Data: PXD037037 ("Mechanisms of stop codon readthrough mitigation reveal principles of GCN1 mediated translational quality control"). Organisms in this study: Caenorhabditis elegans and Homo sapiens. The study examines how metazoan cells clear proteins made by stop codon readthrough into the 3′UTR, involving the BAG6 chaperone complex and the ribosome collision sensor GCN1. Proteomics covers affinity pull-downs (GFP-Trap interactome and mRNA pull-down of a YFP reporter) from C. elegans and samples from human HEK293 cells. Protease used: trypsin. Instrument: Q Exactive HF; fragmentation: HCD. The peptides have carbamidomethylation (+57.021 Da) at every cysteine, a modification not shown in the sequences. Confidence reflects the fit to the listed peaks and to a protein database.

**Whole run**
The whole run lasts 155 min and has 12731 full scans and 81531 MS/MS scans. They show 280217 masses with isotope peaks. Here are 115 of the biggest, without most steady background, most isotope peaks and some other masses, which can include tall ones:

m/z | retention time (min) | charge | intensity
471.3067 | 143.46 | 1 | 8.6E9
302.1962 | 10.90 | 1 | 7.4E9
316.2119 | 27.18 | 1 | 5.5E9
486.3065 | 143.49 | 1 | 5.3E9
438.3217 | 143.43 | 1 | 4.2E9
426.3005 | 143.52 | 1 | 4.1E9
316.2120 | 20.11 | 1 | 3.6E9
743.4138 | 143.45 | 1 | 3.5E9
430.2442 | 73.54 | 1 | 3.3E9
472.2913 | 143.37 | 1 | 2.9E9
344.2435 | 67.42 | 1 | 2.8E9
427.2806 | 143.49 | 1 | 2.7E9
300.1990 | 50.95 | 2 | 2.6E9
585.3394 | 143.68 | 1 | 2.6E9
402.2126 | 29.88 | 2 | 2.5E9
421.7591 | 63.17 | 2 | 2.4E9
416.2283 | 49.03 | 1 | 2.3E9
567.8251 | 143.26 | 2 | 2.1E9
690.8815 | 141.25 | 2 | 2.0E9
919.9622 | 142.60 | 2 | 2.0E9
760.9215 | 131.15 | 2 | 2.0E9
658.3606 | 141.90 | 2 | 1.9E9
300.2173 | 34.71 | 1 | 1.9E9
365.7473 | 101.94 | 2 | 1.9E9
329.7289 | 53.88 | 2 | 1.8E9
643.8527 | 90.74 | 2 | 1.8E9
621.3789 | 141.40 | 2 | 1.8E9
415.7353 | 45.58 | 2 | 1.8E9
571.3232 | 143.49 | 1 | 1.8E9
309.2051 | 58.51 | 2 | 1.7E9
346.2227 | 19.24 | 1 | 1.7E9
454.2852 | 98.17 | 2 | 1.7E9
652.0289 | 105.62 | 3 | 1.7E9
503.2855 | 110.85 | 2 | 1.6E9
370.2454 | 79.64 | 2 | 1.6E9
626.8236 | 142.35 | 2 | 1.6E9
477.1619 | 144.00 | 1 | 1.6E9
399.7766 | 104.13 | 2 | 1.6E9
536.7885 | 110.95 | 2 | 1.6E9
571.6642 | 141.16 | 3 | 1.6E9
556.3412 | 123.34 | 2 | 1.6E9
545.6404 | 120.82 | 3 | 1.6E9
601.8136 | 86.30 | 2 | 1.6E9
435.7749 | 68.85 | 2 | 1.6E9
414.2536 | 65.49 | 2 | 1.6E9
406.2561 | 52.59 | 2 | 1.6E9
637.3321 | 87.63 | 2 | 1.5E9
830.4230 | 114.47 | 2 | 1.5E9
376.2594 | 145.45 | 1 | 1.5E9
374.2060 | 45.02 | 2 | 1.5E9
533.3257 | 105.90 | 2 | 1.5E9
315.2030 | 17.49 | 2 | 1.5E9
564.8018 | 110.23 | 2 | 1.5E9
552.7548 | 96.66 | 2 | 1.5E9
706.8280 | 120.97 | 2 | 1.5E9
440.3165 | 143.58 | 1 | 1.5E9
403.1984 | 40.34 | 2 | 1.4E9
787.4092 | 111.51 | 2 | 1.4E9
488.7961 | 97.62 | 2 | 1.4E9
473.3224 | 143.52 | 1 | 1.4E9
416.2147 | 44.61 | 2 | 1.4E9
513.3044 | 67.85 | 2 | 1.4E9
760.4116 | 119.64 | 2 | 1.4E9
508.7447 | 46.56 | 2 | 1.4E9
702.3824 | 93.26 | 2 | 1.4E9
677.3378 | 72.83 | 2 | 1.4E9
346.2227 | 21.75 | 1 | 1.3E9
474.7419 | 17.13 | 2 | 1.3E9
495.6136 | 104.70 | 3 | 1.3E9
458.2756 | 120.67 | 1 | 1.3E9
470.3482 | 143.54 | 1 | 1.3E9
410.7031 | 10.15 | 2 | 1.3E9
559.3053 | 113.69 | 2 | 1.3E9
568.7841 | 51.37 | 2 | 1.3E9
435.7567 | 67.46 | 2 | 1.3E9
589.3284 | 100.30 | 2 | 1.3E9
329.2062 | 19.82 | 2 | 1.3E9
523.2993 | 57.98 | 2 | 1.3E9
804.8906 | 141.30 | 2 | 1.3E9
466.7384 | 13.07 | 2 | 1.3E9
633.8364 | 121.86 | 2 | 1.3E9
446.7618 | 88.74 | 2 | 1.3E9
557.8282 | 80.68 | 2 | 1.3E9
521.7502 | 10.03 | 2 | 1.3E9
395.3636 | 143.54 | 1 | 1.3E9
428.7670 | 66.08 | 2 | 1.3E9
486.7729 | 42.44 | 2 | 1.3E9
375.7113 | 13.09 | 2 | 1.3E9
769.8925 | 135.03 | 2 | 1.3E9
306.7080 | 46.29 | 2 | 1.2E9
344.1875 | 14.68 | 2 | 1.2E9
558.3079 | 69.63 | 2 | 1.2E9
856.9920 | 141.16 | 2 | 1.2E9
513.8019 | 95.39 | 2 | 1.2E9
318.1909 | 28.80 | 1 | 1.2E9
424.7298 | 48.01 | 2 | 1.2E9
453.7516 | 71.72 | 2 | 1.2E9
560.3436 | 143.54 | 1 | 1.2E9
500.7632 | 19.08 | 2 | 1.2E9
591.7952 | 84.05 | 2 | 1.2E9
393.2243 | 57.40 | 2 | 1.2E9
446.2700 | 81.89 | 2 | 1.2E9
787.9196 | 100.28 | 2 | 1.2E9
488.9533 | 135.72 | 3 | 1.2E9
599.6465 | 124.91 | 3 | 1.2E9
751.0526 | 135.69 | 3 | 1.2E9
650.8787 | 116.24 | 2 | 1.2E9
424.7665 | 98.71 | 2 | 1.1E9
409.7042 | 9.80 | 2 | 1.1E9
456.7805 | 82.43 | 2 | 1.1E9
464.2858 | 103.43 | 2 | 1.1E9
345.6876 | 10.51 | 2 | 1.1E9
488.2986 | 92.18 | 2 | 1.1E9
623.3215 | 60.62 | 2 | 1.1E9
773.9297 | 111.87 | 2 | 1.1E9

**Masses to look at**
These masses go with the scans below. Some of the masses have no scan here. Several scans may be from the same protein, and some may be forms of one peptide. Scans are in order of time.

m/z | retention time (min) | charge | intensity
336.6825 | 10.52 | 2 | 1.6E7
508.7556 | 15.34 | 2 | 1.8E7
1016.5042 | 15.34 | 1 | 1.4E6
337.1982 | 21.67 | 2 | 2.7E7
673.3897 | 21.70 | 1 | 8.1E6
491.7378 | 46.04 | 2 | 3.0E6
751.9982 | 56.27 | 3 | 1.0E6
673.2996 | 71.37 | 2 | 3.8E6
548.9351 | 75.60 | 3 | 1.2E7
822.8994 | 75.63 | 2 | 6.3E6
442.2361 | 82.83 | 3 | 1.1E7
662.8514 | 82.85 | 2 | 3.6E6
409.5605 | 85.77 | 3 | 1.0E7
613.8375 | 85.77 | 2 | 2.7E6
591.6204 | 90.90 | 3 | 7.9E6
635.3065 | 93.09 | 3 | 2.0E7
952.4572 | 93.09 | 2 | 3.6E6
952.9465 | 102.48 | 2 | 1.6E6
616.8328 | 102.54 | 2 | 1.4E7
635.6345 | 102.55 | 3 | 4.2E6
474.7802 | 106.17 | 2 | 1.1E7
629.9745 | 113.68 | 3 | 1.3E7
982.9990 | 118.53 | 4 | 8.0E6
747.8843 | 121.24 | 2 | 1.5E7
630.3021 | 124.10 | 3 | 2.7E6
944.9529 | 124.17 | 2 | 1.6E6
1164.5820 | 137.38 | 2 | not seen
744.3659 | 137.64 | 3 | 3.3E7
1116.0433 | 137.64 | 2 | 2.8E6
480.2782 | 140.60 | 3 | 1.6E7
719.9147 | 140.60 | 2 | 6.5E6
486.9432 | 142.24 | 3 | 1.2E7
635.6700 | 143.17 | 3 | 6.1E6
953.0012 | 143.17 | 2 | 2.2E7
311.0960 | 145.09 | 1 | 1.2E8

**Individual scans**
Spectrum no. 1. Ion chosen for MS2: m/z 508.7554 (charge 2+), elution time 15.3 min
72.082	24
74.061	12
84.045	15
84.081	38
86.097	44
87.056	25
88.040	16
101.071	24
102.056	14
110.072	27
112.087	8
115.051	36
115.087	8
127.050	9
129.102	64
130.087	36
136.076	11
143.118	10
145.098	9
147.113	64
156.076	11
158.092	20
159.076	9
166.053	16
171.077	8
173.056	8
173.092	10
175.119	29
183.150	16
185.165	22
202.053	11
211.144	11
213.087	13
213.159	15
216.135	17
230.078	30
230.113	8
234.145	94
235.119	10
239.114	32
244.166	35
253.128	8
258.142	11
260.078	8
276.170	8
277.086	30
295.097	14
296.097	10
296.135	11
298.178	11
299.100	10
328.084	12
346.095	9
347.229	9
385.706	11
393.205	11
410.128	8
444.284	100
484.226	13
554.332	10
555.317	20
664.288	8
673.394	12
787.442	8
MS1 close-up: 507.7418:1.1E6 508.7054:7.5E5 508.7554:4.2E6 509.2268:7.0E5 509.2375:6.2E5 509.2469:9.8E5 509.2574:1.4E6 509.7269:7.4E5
Identified fragments:
- y1, 147.113
- y2, 234.145
- y3, 347.229
- y4, 444.284
- y6, 673.394
- y7, 787.442
- b2, 115.051
- b3, 230.078
- y1-H2O, 129.102
- y1-NH3, 130.087
- y2-H2O, 216.135
- y5-H2O, 554.332
- y5-NH3, 555.317
- y7-NH3++, 385.706
- a2, 87.056
- internal GD, 173.056
- internal PI-CO, 183.150
- internal PI, 211.144
- internal TQ, 230.113
- internal PIS, 298.178
- immonium T, 74.061
- immonium Q-NH3, 84.045
- immonium K-NH3, 84.081
- immonium L/I, 86.097
- immonium D, 88.040
- immonium Q, 101.071
Peptide call: GGDNTQPISK, very strong, 99%

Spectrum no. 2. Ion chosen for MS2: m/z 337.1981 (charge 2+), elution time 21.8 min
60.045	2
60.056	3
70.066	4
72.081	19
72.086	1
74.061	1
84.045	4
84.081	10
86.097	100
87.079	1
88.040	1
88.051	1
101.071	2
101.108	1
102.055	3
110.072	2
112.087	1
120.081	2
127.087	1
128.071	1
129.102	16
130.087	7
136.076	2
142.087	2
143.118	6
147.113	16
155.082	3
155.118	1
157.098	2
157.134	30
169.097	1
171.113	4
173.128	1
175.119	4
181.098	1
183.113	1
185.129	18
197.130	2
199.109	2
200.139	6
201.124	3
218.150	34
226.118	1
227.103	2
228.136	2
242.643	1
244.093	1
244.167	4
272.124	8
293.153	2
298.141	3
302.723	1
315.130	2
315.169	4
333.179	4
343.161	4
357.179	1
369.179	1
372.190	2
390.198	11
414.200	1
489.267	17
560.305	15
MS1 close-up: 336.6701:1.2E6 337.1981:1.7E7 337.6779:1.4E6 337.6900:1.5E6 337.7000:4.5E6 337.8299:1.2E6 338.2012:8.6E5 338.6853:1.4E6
Identified fragments:
- y1, 147.113
- y2, 218.150
- y3, 333.179
- y4, 390.198
- y5, 489.267
- y6, 560.305
- b2, 185.129
- y1-H2O, 129.102
- y1-NH3, 130.087
- y2-H2O, 200.139
- y2-NH3, 201.124
- y3-H2O, 315.169
- y4-H2O, 372.190
- a2, 157.134
- internal AV-CO, 143.118
- internal VG, 157.098
- internal AV, 171.113
- internal AVG, 228.136
- internal GDA, 244.093
- internal VGD, 272.124
- internal AVGD, 343.161
- immonium V, 72.081
- immonium K-NH3, 84.081
- immonium L/I, 86.097
- immonium D, 88.040
- immonium K, 101.108
Peptide call: LAVGDAK, strong, 95%

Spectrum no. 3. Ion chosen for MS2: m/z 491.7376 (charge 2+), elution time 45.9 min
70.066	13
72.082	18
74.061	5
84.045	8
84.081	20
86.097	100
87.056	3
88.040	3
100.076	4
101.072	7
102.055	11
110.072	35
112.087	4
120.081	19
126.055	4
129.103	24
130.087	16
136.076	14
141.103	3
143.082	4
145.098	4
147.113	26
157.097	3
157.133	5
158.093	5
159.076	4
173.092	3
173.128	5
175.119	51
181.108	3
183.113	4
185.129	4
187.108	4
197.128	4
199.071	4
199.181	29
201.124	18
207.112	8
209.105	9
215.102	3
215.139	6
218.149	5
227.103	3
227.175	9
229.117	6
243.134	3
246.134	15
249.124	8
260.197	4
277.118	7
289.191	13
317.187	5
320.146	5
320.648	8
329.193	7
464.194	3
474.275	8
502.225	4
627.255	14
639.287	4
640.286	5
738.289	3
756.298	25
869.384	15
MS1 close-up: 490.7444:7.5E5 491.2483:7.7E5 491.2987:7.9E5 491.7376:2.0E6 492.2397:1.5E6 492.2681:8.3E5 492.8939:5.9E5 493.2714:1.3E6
Identified fragments:
- y1, 175.119
- y3, 464.194
- y4, 627.255
- y5, 756.298
- y6, 869.384
- b2, 227.175
- y1-NH3, 158.093
- y5-H2O, 738.289
- a2, 199.181
- immonium E-H2O, 84.045
- immonium L/I, 86.097
- immonium E, 102.055
- immonium R-NH3, 112.087
- immonium Y, 136.076
Peptide call: ILEYCER, strong, 95%

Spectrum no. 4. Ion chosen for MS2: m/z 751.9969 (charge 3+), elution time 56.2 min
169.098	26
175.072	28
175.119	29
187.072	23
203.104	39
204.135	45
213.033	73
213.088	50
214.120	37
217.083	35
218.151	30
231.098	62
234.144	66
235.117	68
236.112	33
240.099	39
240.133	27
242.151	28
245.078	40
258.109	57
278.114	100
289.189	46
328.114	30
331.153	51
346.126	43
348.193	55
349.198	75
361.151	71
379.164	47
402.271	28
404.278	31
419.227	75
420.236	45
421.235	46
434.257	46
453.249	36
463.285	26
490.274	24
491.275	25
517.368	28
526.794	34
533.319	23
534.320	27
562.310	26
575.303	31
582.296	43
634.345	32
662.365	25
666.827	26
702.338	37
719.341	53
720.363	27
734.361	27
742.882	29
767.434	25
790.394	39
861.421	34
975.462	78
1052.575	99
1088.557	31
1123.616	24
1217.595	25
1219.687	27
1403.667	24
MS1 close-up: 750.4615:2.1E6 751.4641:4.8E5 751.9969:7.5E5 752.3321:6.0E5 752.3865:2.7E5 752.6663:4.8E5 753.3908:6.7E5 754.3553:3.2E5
Identified fragments:
- y2, 204.135
- y4, 419.227
- y5, 582.296
- y6, 719.341
- y7, 790.394
- y8, 861.421
- y9, 975.462
- y10, 1088.557
- y11, 1217.595
- y13, 1403.667
- y13++, 702.338
- b2, 175.072
- b3-H2O, 258.109
- internal ETD-H2O, 328.114
- internal ETD, 346.126
- internal YSQ-H2O, 361.151
- internal YSQ, 379.164
Peptide call: SSTETDETADEINAAHYSQGK, very strong, 99%

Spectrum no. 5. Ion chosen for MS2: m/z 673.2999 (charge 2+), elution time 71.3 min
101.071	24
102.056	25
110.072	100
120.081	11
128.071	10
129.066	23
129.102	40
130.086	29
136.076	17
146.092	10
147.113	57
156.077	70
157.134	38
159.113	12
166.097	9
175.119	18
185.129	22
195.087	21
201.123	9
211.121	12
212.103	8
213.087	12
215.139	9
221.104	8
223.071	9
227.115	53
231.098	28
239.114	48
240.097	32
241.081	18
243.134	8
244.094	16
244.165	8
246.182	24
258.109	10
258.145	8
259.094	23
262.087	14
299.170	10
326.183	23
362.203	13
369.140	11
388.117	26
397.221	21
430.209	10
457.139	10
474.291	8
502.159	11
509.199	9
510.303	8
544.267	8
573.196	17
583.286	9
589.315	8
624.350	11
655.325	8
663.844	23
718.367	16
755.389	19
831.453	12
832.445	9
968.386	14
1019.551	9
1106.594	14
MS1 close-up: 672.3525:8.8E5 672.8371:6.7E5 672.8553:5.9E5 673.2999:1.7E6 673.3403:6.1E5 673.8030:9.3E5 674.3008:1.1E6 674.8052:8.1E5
Identified fragments:
- y1, 156.077
- y2, 227.115
- y3, 326.183
- y4, 397.221
- y5, 510.303
- y6, 624.350
- y7, 755.389
- b2, 259.094
- b2-H2O, 241.081
- b3-H2O, 388.117
- b4-H2O, 502.159
- b5-H2O, 573.196
- a1, 102.056
- a2, 231.098
- internal NLA, 299.170
- immonium H, 110.072
Peptide call: EEM[Oxidation]NAMNLAVAH, very strong, 99%

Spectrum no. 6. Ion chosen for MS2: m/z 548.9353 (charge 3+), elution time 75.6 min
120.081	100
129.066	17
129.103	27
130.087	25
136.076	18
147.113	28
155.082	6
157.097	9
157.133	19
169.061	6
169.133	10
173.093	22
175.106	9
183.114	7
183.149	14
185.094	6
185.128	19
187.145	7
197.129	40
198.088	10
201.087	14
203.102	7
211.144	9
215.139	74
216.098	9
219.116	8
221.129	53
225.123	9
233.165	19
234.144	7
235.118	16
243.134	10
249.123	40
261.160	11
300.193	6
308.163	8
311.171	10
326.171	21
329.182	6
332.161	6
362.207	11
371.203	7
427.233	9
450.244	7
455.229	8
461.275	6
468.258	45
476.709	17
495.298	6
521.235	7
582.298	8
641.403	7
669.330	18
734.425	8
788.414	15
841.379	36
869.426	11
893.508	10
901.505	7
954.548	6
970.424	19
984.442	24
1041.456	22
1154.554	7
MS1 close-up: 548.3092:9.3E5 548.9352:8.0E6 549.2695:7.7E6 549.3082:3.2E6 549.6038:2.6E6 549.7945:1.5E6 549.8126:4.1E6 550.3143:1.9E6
Identified fragments:
- y1, 147.113
- y2, 234.144
- y3, 371.203
- y4, 468.258
- y5, 582.298
- y6, 669.330
- y8, 841.379
- y9, 970.424
- y10, 1041.456
- y10++, 521.235
- y11, 1154.554
- b2, 243.134
- y1-H2O, 129.103
- y1-NH3, 130.087
- y4-H2O, 450.244
- y9-H2O++, 476.709
- b2-H2O, 225.123
- b3-H2O, 326.171
- a2, 215.139
- internal LA-CO, 157.133
- internal AE-CO, 173.093
- internal LA, 185.128
- internal AE, 201.087
- internal TF-CO, 221.129
- internal FL-CO, 233.165
- internal PH, 235.118
- internal TF, 249.123
- internal FL, 261.160
- internal ITF, 362.207
- immonium F, 120.081
Peptide call: EITFLAEGDSNPHSK, very strong, 99%

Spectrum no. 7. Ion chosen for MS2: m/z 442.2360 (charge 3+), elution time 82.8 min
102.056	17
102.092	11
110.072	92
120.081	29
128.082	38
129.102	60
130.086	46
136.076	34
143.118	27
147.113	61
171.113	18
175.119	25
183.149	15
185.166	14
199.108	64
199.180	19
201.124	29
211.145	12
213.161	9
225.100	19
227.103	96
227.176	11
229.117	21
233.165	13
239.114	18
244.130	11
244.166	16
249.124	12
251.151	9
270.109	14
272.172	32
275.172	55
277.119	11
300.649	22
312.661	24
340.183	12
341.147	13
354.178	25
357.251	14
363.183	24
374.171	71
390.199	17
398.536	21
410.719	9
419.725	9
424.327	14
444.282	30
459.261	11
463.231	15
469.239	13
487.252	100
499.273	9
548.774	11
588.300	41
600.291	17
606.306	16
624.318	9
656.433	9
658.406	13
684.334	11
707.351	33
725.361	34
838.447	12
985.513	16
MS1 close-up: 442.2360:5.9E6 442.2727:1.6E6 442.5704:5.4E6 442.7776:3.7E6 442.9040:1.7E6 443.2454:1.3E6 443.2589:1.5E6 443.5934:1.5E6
Identified fragments:
- y1, 147.113
- y3, 275.172
- y4, 390.199
- y5++, 244.130
- y6, 588.300
- y7, 725.361
- y7++, 363.183
- y9, 985.513
- y11++, 606.306
- b2, 211.145
- b3, 340.183
- b4, 487.252
- b7, 838.447
- b7++, 419.725
- y1-H2O, 129.102
- y1-NH3, 130.086
- y2-NH3, 201.124
- y7-H2O, 707.351
- y7-H2O++, 354.178
- y10-H2O++, 548.774
- b7-H2O++, 410.719
- a2, 183.149
- a4, 459.261
- internal TP-CO, 171.113
- internal TP, 199.108
- internal PE, 227.103
- internal HT, 239.114
- internal EF-CO, 249.124
- internal IH, 251.151
- internal PDG, 270.109
- internal EF, 277.119
- internal PDGA, 341.147
- internal PEF, 374.171
- internal PEFIH, 624.318
- immonium E, 102.056
- immonium H, 110.072
- immonium F, 120.081
Peptide call: IPEFIHTPDGAK, very strong, 99%

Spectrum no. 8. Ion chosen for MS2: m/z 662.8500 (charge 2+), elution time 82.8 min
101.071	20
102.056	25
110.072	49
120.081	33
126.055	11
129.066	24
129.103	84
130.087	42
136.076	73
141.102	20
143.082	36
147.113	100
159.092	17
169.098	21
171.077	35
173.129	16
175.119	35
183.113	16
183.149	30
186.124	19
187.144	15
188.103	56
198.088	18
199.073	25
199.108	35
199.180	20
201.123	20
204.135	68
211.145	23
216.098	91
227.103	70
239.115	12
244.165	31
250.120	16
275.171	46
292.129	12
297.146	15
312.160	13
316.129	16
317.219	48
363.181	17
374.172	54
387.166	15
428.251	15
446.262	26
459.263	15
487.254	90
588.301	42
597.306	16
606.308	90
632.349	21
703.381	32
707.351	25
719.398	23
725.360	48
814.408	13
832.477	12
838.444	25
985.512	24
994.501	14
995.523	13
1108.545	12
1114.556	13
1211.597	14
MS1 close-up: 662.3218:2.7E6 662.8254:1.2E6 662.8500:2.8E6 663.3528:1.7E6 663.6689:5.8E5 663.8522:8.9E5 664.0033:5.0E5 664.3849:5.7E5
The same neutral mass as scan 7, in a different charge state and at about the same time. The peaks in common include scan 7's b7, y1, y3, y6, y7, y7++, y9 and y11++.
Identified fragments:
- y1, 147.113
- y3, 275.171
- y6, 588.301
- y7, 725.360
- y7++, 363.181
- y9, 985.512
- y10, 1114.556
- y11, 1211.597
- y11++, 606.308
- b2, 211.145
- b4, 487.254
- b7, 838.444
- y1-H2O, 129.103
- y1-NH3, 130.087
- y2-NH3, 201.123
- y7-H2O, 707.351
- y11-H2O++, 597.306
- a2, 183.149
- a4, 459.263
- internal PEF, 374.172
- immonium E, 102.056
- immonium H, 110.072
- immonium F, 120.081
Peptide call: IPEFIHTPDGAK, very strong, 99%

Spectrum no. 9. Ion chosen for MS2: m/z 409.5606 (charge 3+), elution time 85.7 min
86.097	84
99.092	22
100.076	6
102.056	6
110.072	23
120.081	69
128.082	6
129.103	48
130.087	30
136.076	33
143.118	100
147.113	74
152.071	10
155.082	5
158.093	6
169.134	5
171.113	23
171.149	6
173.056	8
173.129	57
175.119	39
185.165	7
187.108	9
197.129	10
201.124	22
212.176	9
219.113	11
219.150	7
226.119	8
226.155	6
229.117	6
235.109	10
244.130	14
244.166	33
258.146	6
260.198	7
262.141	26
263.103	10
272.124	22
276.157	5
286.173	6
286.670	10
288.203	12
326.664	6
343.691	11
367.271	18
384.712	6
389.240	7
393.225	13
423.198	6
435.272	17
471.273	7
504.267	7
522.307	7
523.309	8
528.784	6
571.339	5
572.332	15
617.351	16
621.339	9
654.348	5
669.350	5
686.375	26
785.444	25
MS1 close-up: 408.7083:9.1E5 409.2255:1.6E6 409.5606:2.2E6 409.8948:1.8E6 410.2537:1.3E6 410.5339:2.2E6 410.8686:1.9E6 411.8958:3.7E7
Identified fragments:
- y1, 175.119
- y2, 288.203
- y3, 435.272
- y4, 572.332
- y4++, 286.670
- y5, 686.375
- y5++, 343.691
- y6, 785.444
- y6++, 393.225
- y8++, 471.273
- y9++, 528.784
- b2, 171.113
- y1-NH3, 158.093
- y5-NH3, 669.350
- y6-NH3++, 384.712
- a2, 143.118
- a3, 258.146
- internal DG, 173.056
- internal VDG, 272.124
- immonium L/I, 86.097
- immonium H, 110.072
- immonium F, 120.081
Peptide call: AVDGVVNHFIR, very strong, 99%

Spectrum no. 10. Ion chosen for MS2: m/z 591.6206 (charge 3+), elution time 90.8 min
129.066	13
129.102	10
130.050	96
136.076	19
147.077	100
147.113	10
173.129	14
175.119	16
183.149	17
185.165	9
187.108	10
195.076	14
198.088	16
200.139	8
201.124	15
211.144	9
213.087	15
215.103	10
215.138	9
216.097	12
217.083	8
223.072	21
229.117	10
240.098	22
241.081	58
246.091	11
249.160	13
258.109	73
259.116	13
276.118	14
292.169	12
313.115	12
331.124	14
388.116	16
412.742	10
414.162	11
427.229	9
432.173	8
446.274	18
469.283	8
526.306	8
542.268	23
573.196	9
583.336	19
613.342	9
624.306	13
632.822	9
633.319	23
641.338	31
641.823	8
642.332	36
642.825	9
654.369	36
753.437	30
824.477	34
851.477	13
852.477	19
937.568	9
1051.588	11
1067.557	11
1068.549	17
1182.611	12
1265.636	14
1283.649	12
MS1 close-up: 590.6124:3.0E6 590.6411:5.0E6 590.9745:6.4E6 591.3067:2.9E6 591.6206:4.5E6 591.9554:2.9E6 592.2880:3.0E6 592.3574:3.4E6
Compared with scan 5, this peptide measures about 427.25 Da heavier. Moved by the same mass: that scan's y1 to 583.336 (y5 here), y2 to 654.369 (y6 here), y3 to 753.437 (y7 here), y4 to 824.477 (y8 here), y5 to 937.568 (y9 here).
Identified fragments:
- y1, 175.119
- y4, 446.274
- y5, 583.336
- y5++, 292.169
- y6, 654.369
- y7, 753.437
- y8, 824.477
- y8++, 412.742
- y9, 937.568
- y9++, 469.283
- y10++, 526.306
- b2-H2O, 241.081
- b3-H2O, 388.116
- b5-H2O, 573.196
Peptide call: EEM[Oxidation]NAMNLAVAHSLAR, very strong, 98%

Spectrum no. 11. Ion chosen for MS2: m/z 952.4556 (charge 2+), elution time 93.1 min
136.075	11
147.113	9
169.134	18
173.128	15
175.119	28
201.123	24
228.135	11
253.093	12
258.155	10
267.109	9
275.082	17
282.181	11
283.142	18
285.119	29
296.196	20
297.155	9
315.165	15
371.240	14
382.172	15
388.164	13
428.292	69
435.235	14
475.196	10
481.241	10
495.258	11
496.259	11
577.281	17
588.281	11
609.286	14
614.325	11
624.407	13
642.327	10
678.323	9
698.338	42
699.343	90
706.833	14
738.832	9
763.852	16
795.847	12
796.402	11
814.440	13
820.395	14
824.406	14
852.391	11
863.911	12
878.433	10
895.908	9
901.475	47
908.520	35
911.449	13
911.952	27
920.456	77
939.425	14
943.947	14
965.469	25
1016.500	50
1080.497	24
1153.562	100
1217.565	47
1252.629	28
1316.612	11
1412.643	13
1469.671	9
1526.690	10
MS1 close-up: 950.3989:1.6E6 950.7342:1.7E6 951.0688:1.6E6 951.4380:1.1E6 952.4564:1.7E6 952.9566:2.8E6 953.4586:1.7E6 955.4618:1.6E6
Identified fragments:
- y1, 175.119
- y3, 435.235
- y5, 678.323
- y7, 878.433
- y8, 965.469
- y9, 1080.497
- y10, 1217.565
- y10++, 609.286
- y11, 1316.612
- y12++, 738.832
- y13++, 795.847
- y14++, 852.391
- y15++, 895.908
- b2, 201.123
- b5, 588.281
- b7, 824.406
- b8, 939.425
- b13, 1469.671
- y2-CH4SO, 258.155
- y3-CH4SO, 371.240
- y5-CH4SO, 614.325
- y7-CH4SO, 814.440
- y8-CH4SO, 901.475
- y9-CH4SO, 1016.500
- y10-CH4SO, 1153.562
- y10-CH4SO++, 577.281
- y11-CH4SO, 1252.629
- y12-CH4SO++, 706.833
- y13-CH4SO, 1526.690
- y13-CH4SO++, 763.852
- y14-CH4SO++, 820.395
- y15-CH4SO++, 863.911
- b3-H2O, 296.196
- a2, 173.128
- p-CH4SO++, 920.456
- p-NH3++, 943.947
- internal SLN-H2O, 297.155
- internal SLN, 315.165
- internal LNC, 388.164
- internal SLNC, 475.196
Peptide call: LSLNCVHDSSINELM[Oxidation]R, very strong, 99%

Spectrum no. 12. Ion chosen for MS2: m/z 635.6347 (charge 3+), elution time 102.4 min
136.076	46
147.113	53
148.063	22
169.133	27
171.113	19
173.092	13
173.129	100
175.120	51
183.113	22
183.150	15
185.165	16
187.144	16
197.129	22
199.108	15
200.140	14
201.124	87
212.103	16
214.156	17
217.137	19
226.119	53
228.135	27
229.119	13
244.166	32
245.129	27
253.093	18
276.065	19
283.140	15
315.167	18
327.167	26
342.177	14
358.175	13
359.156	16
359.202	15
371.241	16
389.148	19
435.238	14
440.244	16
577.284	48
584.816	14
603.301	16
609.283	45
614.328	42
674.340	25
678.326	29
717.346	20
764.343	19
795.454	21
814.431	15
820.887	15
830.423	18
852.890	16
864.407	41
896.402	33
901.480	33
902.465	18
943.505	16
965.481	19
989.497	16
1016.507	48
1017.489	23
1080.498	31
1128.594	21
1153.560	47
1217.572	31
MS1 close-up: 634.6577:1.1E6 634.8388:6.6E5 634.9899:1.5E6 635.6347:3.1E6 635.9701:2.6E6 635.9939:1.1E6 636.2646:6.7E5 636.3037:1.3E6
Compared with scan 11, the neutral mass is about 0.99 Da heavier. Recurring here: scan 11's b2, y1, y3, y5, y8, y9, y10 and y10++. Shifted by that mass, divided by the ion's charge: that scan's y14++ to 852.890, y15++ to 896.402.
Identified fragments:
- y1, 175.120
- y3, 435.238
- y5, 678.326
- y8, 965.481
- y9, 1080.498
- y10, 1217.572
- y10++, 609.283
- y14++, 852.890
- y15++, 896.402
- b2, 201.124
- y3-CH4SO, 371.241
- y5-CH4SO, 614.328
- y8-CH4SO, 901.480
- y9-CH4SO, 1016.507
- y10-CH4SO, 1153.560
- y10-CH4SO++, 577.284
- y14-CH4SO++, 820.887
- y15-CH4SO++, 864.407
- b2-H2O, 183.113
- a2, 173.129
- internal SIN, 315.167
- internal LN[Deamidated]C, 389.148
Peptide call: LSLN[Deamidated]CVHDSSINELM[Oxidation]R, strong, 95%

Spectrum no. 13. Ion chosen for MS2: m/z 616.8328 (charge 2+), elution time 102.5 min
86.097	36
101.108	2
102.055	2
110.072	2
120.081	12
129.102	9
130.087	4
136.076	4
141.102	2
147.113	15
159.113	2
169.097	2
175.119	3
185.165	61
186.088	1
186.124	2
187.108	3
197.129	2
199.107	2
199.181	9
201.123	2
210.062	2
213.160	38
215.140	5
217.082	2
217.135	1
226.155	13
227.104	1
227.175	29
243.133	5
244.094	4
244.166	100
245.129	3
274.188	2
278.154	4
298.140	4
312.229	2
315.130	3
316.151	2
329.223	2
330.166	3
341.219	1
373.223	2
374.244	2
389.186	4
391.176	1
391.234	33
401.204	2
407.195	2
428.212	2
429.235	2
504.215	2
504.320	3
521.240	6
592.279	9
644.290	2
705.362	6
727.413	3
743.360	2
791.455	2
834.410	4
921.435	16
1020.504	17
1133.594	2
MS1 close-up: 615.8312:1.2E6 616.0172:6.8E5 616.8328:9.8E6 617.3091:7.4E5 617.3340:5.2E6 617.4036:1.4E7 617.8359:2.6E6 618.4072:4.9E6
Identified fragments:
- y1, 147.113
- y2, 278.154
- y3, 407.195
- y4, 521.240
- y5, 592.279
- y6, 705.362
- y7, 834.410
- y8, 921.435
- y9, 1020.504
- y10, 1133.594
- b2, 213.160
- b3, 312.229
- y1-H2O, 129.102
- y1-NH3, 130.087
- y3-H2O, 389.186
- y4-NH3, 504.215
- a2, 185.165
- internal VS-CO, 159.113
- internal VS-H2O, 169.097
- internal AN, 186.088
- internal VS, 187.108
- internal EL-CO, 215.140
- internal SE, 217.082
- internal EL, 243.133
- internal NE, 244.094
- internal VSE-H2O, 298.140
- internal ANE, 315.130
- internal VSE, 316.151
- internal SEL, 330.166
- internal SELA, 401.204
- internal ELAN, 428.212
- internal IVSE, 429.235
- immonium L/I, 86.097
- immonium K, 101.108
- immonium E, 102.055
Peptide call: VIVSELANEMK, very strong, 99%

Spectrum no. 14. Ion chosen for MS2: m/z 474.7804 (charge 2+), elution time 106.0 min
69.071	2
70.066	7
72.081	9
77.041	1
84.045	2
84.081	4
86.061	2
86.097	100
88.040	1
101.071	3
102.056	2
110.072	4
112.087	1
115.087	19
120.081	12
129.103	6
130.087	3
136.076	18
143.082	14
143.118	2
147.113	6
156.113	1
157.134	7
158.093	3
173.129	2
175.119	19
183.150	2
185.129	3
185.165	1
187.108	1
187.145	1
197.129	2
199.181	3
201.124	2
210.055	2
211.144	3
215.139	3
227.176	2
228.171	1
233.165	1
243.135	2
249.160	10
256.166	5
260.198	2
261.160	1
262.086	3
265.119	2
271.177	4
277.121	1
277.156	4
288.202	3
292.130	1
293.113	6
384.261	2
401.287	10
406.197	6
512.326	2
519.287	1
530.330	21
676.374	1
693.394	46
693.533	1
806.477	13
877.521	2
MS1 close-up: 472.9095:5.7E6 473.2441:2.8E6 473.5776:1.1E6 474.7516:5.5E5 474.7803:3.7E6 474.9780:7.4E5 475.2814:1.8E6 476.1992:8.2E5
Identified fragments:
- y1, 175.119
- y2, 288.202
- y3, 401.287
- y4, 530.330
- y5, 693.394
- y6, 806.477
- y7, 877.521
- b2, 143.082
- b3, 256.166
- y1-NH3, 158.093
- y2-NH3, 271.177
- y3-NH3, 384.261
- a2, 115.087
- a3, 228.171
- internal AI-CO, 157.134
- internal AI, 185.129
- internal LI-CO, 199.181
- internal EL-CO, 215.139
- internal LI, 227.176
- internal EL, 243.135
- internal IY-CO, 249.160
- internal YE-CO, 265.119
- internal IY, 277.156
- internal YE, 293.113
- internal IYE, 406.197
- immonium E-H2O, 84.045
- immonium L/I, 86.097
- immonium E, 102.056
- immonium R-NH3, 112.087
- immonium Y, 136.076
Peptide call: AAIYELIR, very strong, 99%

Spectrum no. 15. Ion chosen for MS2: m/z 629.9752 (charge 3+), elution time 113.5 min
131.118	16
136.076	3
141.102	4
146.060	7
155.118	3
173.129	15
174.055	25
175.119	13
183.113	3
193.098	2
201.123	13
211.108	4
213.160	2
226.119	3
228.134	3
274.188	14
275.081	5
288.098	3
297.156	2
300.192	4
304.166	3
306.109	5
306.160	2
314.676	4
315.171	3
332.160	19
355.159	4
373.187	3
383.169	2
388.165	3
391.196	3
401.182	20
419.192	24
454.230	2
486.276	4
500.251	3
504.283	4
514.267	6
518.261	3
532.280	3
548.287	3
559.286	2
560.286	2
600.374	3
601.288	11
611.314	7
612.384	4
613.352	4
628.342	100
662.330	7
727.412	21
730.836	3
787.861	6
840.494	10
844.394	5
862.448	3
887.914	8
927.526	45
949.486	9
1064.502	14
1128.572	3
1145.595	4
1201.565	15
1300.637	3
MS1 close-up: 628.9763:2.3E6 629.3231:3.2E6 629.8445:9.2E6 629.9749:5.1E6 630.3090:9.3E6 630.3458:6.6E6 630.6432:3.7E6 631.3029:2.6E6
Against scan 11, this peptide measures about 15.99 Da lighter. Recurring here: scan 11's b2 and y1. Shifted by that mass: scan 11's y5 to 662.330, y7 to 862.448, y8 to 949.486, y9 to 1064.502, y10 to 1201.565.
Identified fragments:
- y1, 175.119
- y2, 306.160
- y4, 548.287
- y5, 662.330
- y7, 862.448
- y8, 949.486
- y9, 1064.502
- y10, 1201.565
- y10++, 601.288
- y11, 1300.637
- y12++, 730.836
- y13++, 787.861
- y14++, 844.394
- y15++, 887.914
- b2, 201.123
- b2-H2O, 183.113
- a2, 173.129
- internal LNC, 388.165
Peptide call: LSLNCVHDSSINELMR, very strong, 99%

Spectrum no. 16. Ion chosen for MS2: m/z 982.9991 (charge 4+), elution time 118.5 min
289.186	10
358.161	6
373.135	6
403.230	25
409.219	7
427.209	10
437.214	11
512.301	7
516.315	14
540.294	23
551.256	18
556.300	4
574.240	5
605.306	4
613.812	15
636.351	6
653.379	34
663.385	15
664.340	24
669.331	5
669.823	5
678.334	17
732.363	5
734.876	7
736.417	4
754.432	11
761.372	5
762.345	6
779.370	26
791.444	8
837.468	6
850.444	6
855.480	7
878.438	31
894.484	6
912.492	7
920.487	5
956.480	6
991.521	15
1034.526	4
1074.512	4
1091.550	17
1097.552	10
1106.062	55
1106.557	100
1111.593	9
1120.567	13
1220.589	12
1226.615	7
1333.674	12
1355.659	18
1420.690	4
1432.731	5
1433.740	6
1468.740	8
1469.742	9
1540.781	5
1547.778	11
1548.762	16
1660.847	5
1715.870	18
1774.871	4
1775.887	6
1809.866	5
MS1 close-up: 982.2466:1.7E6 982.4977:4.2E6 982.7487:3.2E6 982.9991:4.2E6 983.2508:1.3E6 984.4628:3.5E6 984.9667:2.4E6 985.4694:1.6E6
Identified fragments: no assignments
Peptide call: no peptide assigned

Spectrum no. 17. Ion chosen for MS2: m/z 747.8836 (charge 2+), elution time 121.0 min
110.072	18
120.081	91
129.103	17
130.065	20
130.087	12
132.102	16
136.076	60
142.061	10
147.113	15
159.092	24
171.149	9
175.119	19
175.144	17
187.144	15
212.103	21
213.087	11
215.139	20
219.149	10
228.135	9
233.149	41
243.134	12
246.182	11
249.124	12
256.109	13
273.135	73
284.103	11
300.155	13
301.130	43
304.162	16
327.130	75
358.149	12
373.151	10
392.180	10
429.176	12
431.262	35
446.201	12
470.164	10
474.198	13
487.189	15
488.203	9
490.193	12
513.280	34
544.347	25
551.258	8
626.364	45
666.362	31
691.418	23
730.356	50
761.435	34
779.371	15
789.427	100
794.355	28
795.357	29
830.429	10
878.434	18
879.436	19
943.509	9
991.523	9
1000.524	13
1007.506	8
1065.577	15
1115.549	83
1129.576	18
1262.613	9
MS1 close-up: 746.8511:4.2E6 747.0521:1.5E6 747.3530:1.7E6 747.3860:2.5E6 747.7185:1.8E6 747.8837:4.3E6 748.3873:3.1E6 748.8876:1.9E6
Identified fragments:
- y1, 132.102
- y2, 233.149
- b4, 513.280
- b5, 626.364
- b6, 789.427
- b8, 1000.524
- b9, 1115.549
- b10, 1262.613
- y2-H2O, 215.139
- a6, 761.435
- internal PND, 327.130
- internal PNDF, 474.198
- internal YPND, 490.193
- immonium F, 120.081
- immonium Y, 136.076
Peptide call: VRQEIYPNDFTI, very strong, 99%

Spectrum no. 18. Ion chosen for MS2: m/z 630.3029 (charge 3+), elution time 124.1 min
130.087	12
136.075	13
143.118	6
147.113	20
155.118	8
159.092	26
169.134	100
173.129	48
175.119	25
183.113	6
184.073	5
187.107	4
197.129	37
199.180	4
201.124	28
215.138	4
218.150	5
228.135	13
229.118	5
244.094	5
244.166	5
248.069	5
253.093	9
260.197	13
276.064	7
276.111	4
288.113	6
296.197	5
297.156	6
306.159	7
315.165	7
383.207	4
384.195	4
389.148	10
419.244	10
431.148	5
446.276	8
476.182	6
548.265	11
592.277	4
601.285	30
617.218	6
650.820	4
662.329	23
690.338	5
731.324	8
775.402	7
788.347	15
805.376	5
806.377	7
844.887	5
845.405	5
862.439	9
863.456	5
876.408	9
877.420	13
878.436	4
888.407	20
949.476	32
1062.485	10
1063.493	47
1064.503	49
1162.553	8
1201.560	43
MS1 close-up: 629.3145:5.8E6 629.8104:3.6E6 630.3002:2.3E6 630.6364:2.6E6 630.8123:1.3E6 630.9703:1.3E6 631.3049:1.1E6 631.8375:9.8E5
Compared with scan 15, this peptide measures about 0.98 Da heavier. The peaks in common include that scan's y1, y2, y5, y7, y8, y9, y10 and y10++. Shifted by that mass, divided by the ion's charge: scan 15's y13++ to 788.347, y14++ to 844.887, y15++ to 888.407.
Identified fragments:
- y1, 175.119
- y2, 306.159
- y3, 419.244
- y5, 662.329
- y7, 862.439
- y8, 949.476
- y9, 1064.503
- y10, 1201.560
- y10++, 601.285
- y11++, 650.820
- y13++, 788.347
- y14++, 844.887
- y15++, 888.407
- b2, 201.124
- y10-H2O++, 592.277
- b2-H2O, 183.113
- b3-H2O, 296.197
- a2, 173.129
- internal IN, 228.135
- internal LN[Deamidated], 229.118
- internal NE, 244.094
- internal N[Deamidated]C-CO, 248.069
- internal HD, 253.093
- internal N[Deamidated]C, 276.064
- internal SIN-H2O, 297.156
- internal SIN, 315.165
- internal LN[Deamidated]C, 389.148
- internal SLN[Deamidated]C, 476.182
Peptide call: LSLN[Deamidated]CVHDSSINELMR, strong, 95%

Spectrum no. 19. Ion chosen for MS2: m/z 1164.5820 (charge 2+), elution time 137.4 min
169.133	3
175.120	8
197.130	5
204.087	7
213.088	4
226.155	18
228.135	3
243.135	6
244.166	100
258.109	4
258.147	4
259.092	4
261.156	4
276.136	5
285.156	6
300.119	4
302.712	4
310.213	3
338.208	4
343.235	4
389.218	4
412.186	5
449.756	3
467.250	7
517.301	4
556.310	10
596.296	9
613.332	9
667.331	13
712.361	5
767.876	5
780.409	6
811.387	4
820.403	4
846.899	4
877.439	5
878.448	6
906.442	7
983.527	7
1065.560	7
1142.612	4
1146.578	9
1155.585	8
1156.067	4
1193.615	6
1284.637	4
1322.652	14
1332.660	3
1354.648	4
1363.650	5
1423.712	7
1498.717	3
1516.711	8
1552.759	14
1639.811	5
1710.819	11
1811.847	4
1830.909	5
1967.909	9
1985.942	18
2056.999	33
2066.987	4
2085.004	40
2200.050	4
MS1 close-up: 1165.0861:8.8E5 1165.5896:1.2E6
Identified fragments:
- y2, 244.166
- y3, 343.235
- y5, 517.301
- b3, 338.208
- b4, 467.250
- b5, 596.296
- b6, 667.331
- b7, 780.409
- b9, 1065.560
- b10, 1193.615
- b11, 1322.652
- b12, 1423.712
- b12++, 712.361
- b13, 1552.759
- b14, 1639.811
- b14++, 820.403
- b15, 1710.819
- b16, 1811.847
- b16++, 906.442
- b18, 1985.942
- b19, 2085.004
- y2-H2O, 226.155
- b13-H2O++, 767.876
- b14-H2O++, 811.387
- b15-H2O++, 846.899
- b18-H2O, 1967.909
- b19-H2O, 2066.987
- a2, 197.130
- a3, 310.213
- a19, 2056.999
- p-H2O++, 1155.585
- p-NH3++, 1156.067
- internal LE, 243.135
- internal QE, 258.109
- internal EE, 259.092
Peptide call: [Gln->pyro-Glu]-QLLEEALERQETESATSSVPK, very strong, 99%

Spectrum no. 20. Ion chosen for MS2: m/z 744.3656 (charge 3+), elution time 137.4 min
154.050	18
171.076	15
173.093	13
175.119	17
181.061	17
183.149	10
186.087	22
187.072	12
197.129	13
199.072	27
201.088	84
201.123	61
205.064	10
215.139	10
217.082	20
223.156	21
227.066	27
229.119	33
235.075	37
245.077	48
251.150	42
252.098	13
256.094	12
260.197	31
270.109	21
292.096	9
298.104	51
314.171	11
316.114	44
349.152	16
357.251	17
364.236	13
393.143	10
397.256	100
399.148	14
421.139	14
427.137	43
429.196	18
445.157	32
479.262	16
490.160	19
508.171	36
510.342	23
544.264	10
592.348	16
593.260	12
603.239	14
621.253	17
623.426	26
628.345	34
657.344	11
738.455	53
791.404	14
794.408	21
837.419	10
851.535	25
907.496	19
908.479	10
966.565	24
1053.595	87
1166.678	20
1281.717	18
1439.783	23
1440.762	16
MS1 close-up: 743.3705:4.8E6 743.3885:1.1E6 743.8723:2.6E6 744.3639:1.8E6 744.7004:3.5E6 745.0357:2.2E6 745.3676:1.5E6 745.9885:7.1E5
Identified fragments:
- y2, 260.197
- y3, 397.256
- y4, 510.342
- y5, 623.426
- y6, 738.455
- y7, 851.535
- y8, 966.565
- y9, 1053.595
- y10, 1166.678
- y11, 1281.717
- y13, 1439.783
- y15++, 837.419
- b2, 245.077
- b3, 316.114
- b4, 445.157
- b2-H2O, 227.066
- b3-H2O, 298.104
- a2, 217.082
- internal AE-CO, 173.093
- internal DA, 187.072
- internal AE, 201.088
- internal IS, 201.123
- internal M[Oxidation]G, 205.064
- internal IH-CO, 223.156
- internal DI, 229.119
- internal SM[Oxidation], 235.075
- internal IH, 251.150
- internal SM[Oxidation]G, 292.096
- internal AEI, 314.171
- internal LIH, 364.236
- internal SM[Oxidation]GT, 393.143
- internal M[Oxidation]GTD, 421.139
- internal DAEI, 429.196
- internal DLIH, 479.262
Peptide call: EDAEISM[Oxidation]GTDISDIDLIHIK, very strong, 99%

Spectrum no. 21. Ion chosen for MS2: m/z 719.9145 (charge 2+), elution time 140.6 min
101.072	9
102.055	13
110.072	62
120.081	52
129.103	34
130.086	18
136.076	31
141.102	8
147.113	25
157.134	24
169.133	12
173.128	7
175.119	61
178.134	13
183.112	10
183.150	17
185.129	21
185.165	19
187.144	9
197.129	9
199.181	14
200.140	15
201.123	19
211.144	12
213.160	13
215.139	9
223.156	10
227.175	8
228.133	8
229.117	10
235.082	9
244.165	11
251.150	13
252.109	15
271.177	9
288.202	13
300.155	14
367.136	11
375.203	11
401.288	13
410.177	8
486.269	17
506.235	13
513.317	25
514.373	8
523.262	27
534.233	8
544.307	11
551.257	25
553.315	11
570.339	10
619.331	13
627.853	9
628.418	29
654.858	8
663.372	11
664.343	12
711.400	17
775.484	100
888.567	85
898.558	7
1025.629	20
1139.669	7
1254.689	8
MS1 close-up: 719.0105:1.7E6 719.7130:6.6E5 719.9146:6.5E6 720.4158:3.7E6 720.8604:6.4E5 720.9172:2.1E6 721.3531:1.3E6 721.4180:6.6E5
Identified fragments:
- y1, 175.119
- y2, 288.202
- y3, 401.288
- y4, 514.373
- y5, 628.418
- y6, 775.484
- y7, 888.567
- y8, 1025.629
- y8++, 513.317
- y9, 1139.669
- y9++, 570.339
- y10, 1254.689
- y10++, 627.853
- y11++, 663.372
- b2, 185.129
- b3, 300.155
- b5, 551.257
- b6, 664.343
- y2-NH3, 271.177
- y11-NH3++, 654.858
- b5-NH3, 534.233
- a2, 157.134
- a5, 523.262
- p-NH3++, 711.400
- internal LL-CO, 199.181
- internal NL-CO, 200.140
- internal HL-CO, 223.156
- internal LL, 227.175
- internal NL, 228.133
- internal HL, 251.150
- internal NH, 252.109
- internal DNH, 367.136
- internal LFN, 375.203
- immonium H, 110.072
- immonium F, 120.081
Peptide call: LADNHLFNLLIR, very strong, 99%

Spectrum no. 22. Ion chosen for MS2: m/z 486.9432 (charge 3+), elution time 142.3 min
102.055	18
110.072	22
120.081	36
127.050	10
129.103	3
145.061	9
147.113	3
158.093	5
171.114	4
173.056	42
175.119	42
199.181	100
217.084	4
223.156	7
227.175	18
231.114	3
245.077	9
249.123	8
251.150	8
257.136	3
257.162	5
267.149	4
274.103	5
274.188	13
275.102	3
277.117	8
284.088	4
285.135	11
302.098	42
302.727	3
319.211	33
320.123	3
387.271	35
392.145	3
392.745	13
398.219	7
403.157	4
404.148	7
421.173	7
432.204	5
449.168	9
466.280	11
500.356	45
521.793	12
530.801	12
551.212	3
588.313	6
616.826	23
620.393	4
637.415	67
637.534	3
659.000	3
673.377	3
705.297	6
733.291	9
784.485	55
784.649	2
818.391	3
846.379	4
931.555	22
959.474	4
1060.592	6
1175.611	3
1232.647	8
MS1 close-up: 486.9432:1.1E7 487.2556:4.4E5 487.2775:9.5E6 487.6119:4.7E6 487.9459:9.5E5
Identified fragments:
- y1, 175.119
- y2, 274.188
- y3, 387.271
- y4, 500.356
- y5, 637.415
- y5++, 319.211
- y6, 784.485
- y6++, 392.745
- y7, 931.555
- y7++, 466.280
- y8, 1060.592
- y8++, 530.801
- y9, 1175.611
- y9++, 588.313
- y10, 1232.647
- y10++, 616.826
- b2, 227.175
- y1-NH3, 158.093
- y2-NH3, 257.162
- y5-NH3, 620.393
- y8-H2O++, 521.793
- a2, 199.181
- internal GD-CO, 145.061
- internal IG, 171.114
- internal GD, 173.056
- internal DE-CO, 217.084
- internal HI-CO, 223.156
- internal DE, 245.077
- internal EF-CO, 249.123
- internal HI, 251.150
- internal EF, 277.117
- internal GDE-H2O, 284.088
- internal FH, 285.135
- internal GDE, 302.098
- internal DEF, 392.145
- internal FHI, 398.219
- internal FFH, 432.204
- internal GDEF, 449.168
- immonium E, 102.055
- immonium H, 110.072
- immonium F, 120.081
Peptide call: IIGDEFFHILVR, very strong, 99%

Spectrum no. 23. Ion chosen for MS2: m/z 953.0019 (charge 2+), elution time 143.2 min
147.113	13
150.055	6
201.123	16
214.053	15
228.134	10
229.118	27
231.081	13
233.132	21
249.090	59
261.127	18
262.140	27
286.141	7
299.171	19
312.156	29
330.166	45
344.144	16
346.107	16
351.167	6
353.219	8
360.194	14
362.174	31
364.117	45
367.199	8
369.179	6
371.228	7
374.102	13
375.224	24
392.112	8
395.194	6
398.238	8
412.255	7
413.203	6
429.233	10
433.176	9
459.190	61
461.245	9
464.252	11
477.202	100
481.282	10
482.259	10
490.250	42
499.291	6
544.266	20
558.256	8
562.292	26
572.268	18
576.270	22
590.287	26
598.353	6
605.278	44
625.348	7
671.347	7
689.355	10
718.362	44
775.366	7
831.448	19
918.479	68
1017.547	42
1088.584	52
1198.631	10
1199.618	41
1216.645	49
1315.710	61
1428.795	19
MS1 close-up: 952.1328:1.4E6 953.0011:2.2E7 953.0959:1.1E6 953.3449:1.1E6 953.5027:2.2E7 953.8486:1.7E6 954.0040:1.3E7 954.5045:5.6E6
Identified fragments:
- y1, 147.113
- y2, 262.140
- y3, 375.224
- y4, 490.250
- y5, 605.278
- y6, 718.362
- y7, 831.448
- y8, 918.479
- y9, 1017.547
- y10, 1088.584
- y11, 1216.645
- y12, 1315.710
- y13, 1428.795
- b2, 229.118
- b3, 330.166
- b4, 477.202
- b5, 590.287
- b6, 689.355
- y11-H2O, 1198.631
- y11-NH3, 1199.618
- b3-H2O, 312.156
- b4-CH4SO, 413.203
- b4-H2O, 459.190
- b6-H2O, 671.347
- a2, 201.123
- a5, 562.292
- internal VQ, 228.134
- internal TM[Oxidation]-H2O, 231.081
- internal M[Oxidation]I-CO, 233.132
- internal TM[Oxidation], 249.090
- internal M[Oxidation]I, 261.127
- internal VQA, 299.171
- internal LDD, 344.144
- internal DTM[Oxidation]-H2O, 346.107
- internal M[Oxidation]IV, 360.194
- internal TM[Oxidation]I, 362.174
- internal DTM[Oxidation], 364.117
- internal AVSL, 371.228
- internal VQAV, 398.238
- internal IVQA, 412.255
- internal SLLD, 429.233
- internal TM[Oxidation]IV, 461.245
Peptide call: IDTM[Oxidation]IVQAVSLLDDLDK, very strong, 99%

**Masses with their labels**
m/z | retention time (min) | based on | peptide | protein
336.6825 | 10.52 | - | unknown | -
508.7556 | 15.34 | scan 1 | GGDNTQPISK | K11H3.3
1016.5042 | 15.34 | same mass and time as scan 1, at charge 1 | GGDNTQPISK | K11H3.3
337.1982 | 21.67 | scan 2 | LAVGDAK | nol-58
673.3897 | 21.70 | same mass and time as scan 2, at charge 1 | LAVGDAK | nol-58
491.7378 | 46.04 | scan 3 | ILEYCER | cdr-2
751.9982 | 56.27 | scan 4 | SSTETDETADEINAAHYSQGK | cyn-4
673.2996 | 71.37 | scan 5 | EEM[Oxidation]NAMNLAVAH | nol-58
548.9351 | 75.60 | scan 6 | EITFLAEGDSNPHSK | puf-12
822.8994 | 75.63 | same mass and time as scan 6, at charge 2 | EITFLAEGDSNPHSK | puf-12
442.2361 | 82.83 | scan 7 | IPEFIHTPDGAK | puf-12
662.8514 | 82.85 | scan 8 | IPEFIHTPDGAK | puf-12
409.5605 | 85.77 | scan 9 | AVDGVVNHFIR | byn-1
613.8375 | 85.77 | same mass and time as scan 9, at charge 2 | AVDGVVNHFIR | byn-1
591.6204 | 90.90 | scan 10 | EEM[Oxidation]NAMNLAVAHSLAR | nol-58
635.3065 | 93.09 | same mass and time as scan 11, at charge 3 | LSLNCVHDSSINELM[Oxidation]R | nol-58
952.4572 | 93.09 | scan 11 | LSLNCVHDSSINELM[Oxidation]R | nol-58
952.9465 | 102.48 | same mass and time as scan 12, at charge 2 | LSLN[Deamidated]CVHDSSINELM[Oxidation]R | nol-58
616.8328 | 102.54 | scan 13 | VIVSELANEMK | puf-12
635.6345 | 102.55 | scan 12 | LSLN[Deamidated]CVHDSSINELM[Oxidation]R | nol-58
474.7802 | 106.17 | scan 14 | AAIYELIR | byn-1
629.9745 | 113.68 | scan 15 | LSLNCVHDSSINELMR | nol-58
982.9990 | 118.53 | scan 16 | unknown | -
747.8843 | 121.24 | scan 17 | VRQEIYPNDFTI | cdr-2
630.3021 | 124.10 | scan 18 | LSLN[Deamidated]CVHDSSINELMR | nol-58
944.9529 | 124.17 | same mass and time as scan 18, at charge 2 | LSLN[Deamidated]CVHDSSINELMR | nol-58
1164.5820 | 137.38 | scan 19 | [Gln->pyro-Glu]-QLLEEALERQETESATSSVPK | byn-1
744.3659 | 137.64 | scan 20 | EDAEISM[Oxidation]GTDISDIDLIHIK | nol-58
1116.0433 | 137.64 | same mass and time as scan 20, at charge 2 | EDAEISM[Oxidation]GTDISDIDLIHIK | nol-58
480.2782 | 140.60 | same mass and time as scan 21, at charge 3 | LADNHLFNLLIR | cdr-2
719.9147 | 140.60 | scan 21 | LADNHLFNLLIR | cdr-2
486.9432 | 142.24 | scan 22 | IIGDEFFHILVR | cdr-2
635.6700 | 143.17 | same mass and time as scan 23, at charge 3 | IDTM[Oxidation]IVQAVSLLDDLDK | nol-58
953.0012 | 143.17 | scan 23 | IDTM[Oxidation]IVQAVSLLDDLDK | nol-58
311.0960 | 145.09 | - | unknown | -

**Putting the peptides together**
- Scans 2, 5, 10, 11, 12, 15, 18, 20 and 23: 6 peptides of Nop domain-containing protein (nol-58, O45012). These scans cover residues 86-92, 101-116, 131-146, 156-172 and 234-253 of its 487 residues.
- Scans 3, 17, 21 and 22: 4 peptides of CaDmium Responsive (cdr-2, G5ECX9). These scans cover residues 136-147, 150-161 and 260-278 of its 278 residues.
- Scans 6, 7, 8 and 13: 3 peptides of Pumilio domain-containing protein 12 (puf-12, Q09622). These scans cover residues 466-477, 531-541 and 569-583 of its 766 residues.
- Scans 9, 14 and 19: 3 peptides of Uncharacterized protein byn-1 (byn-1, Q20932). These scans cover residues 67-87, 358-368 and 401-408 of its 449 residues.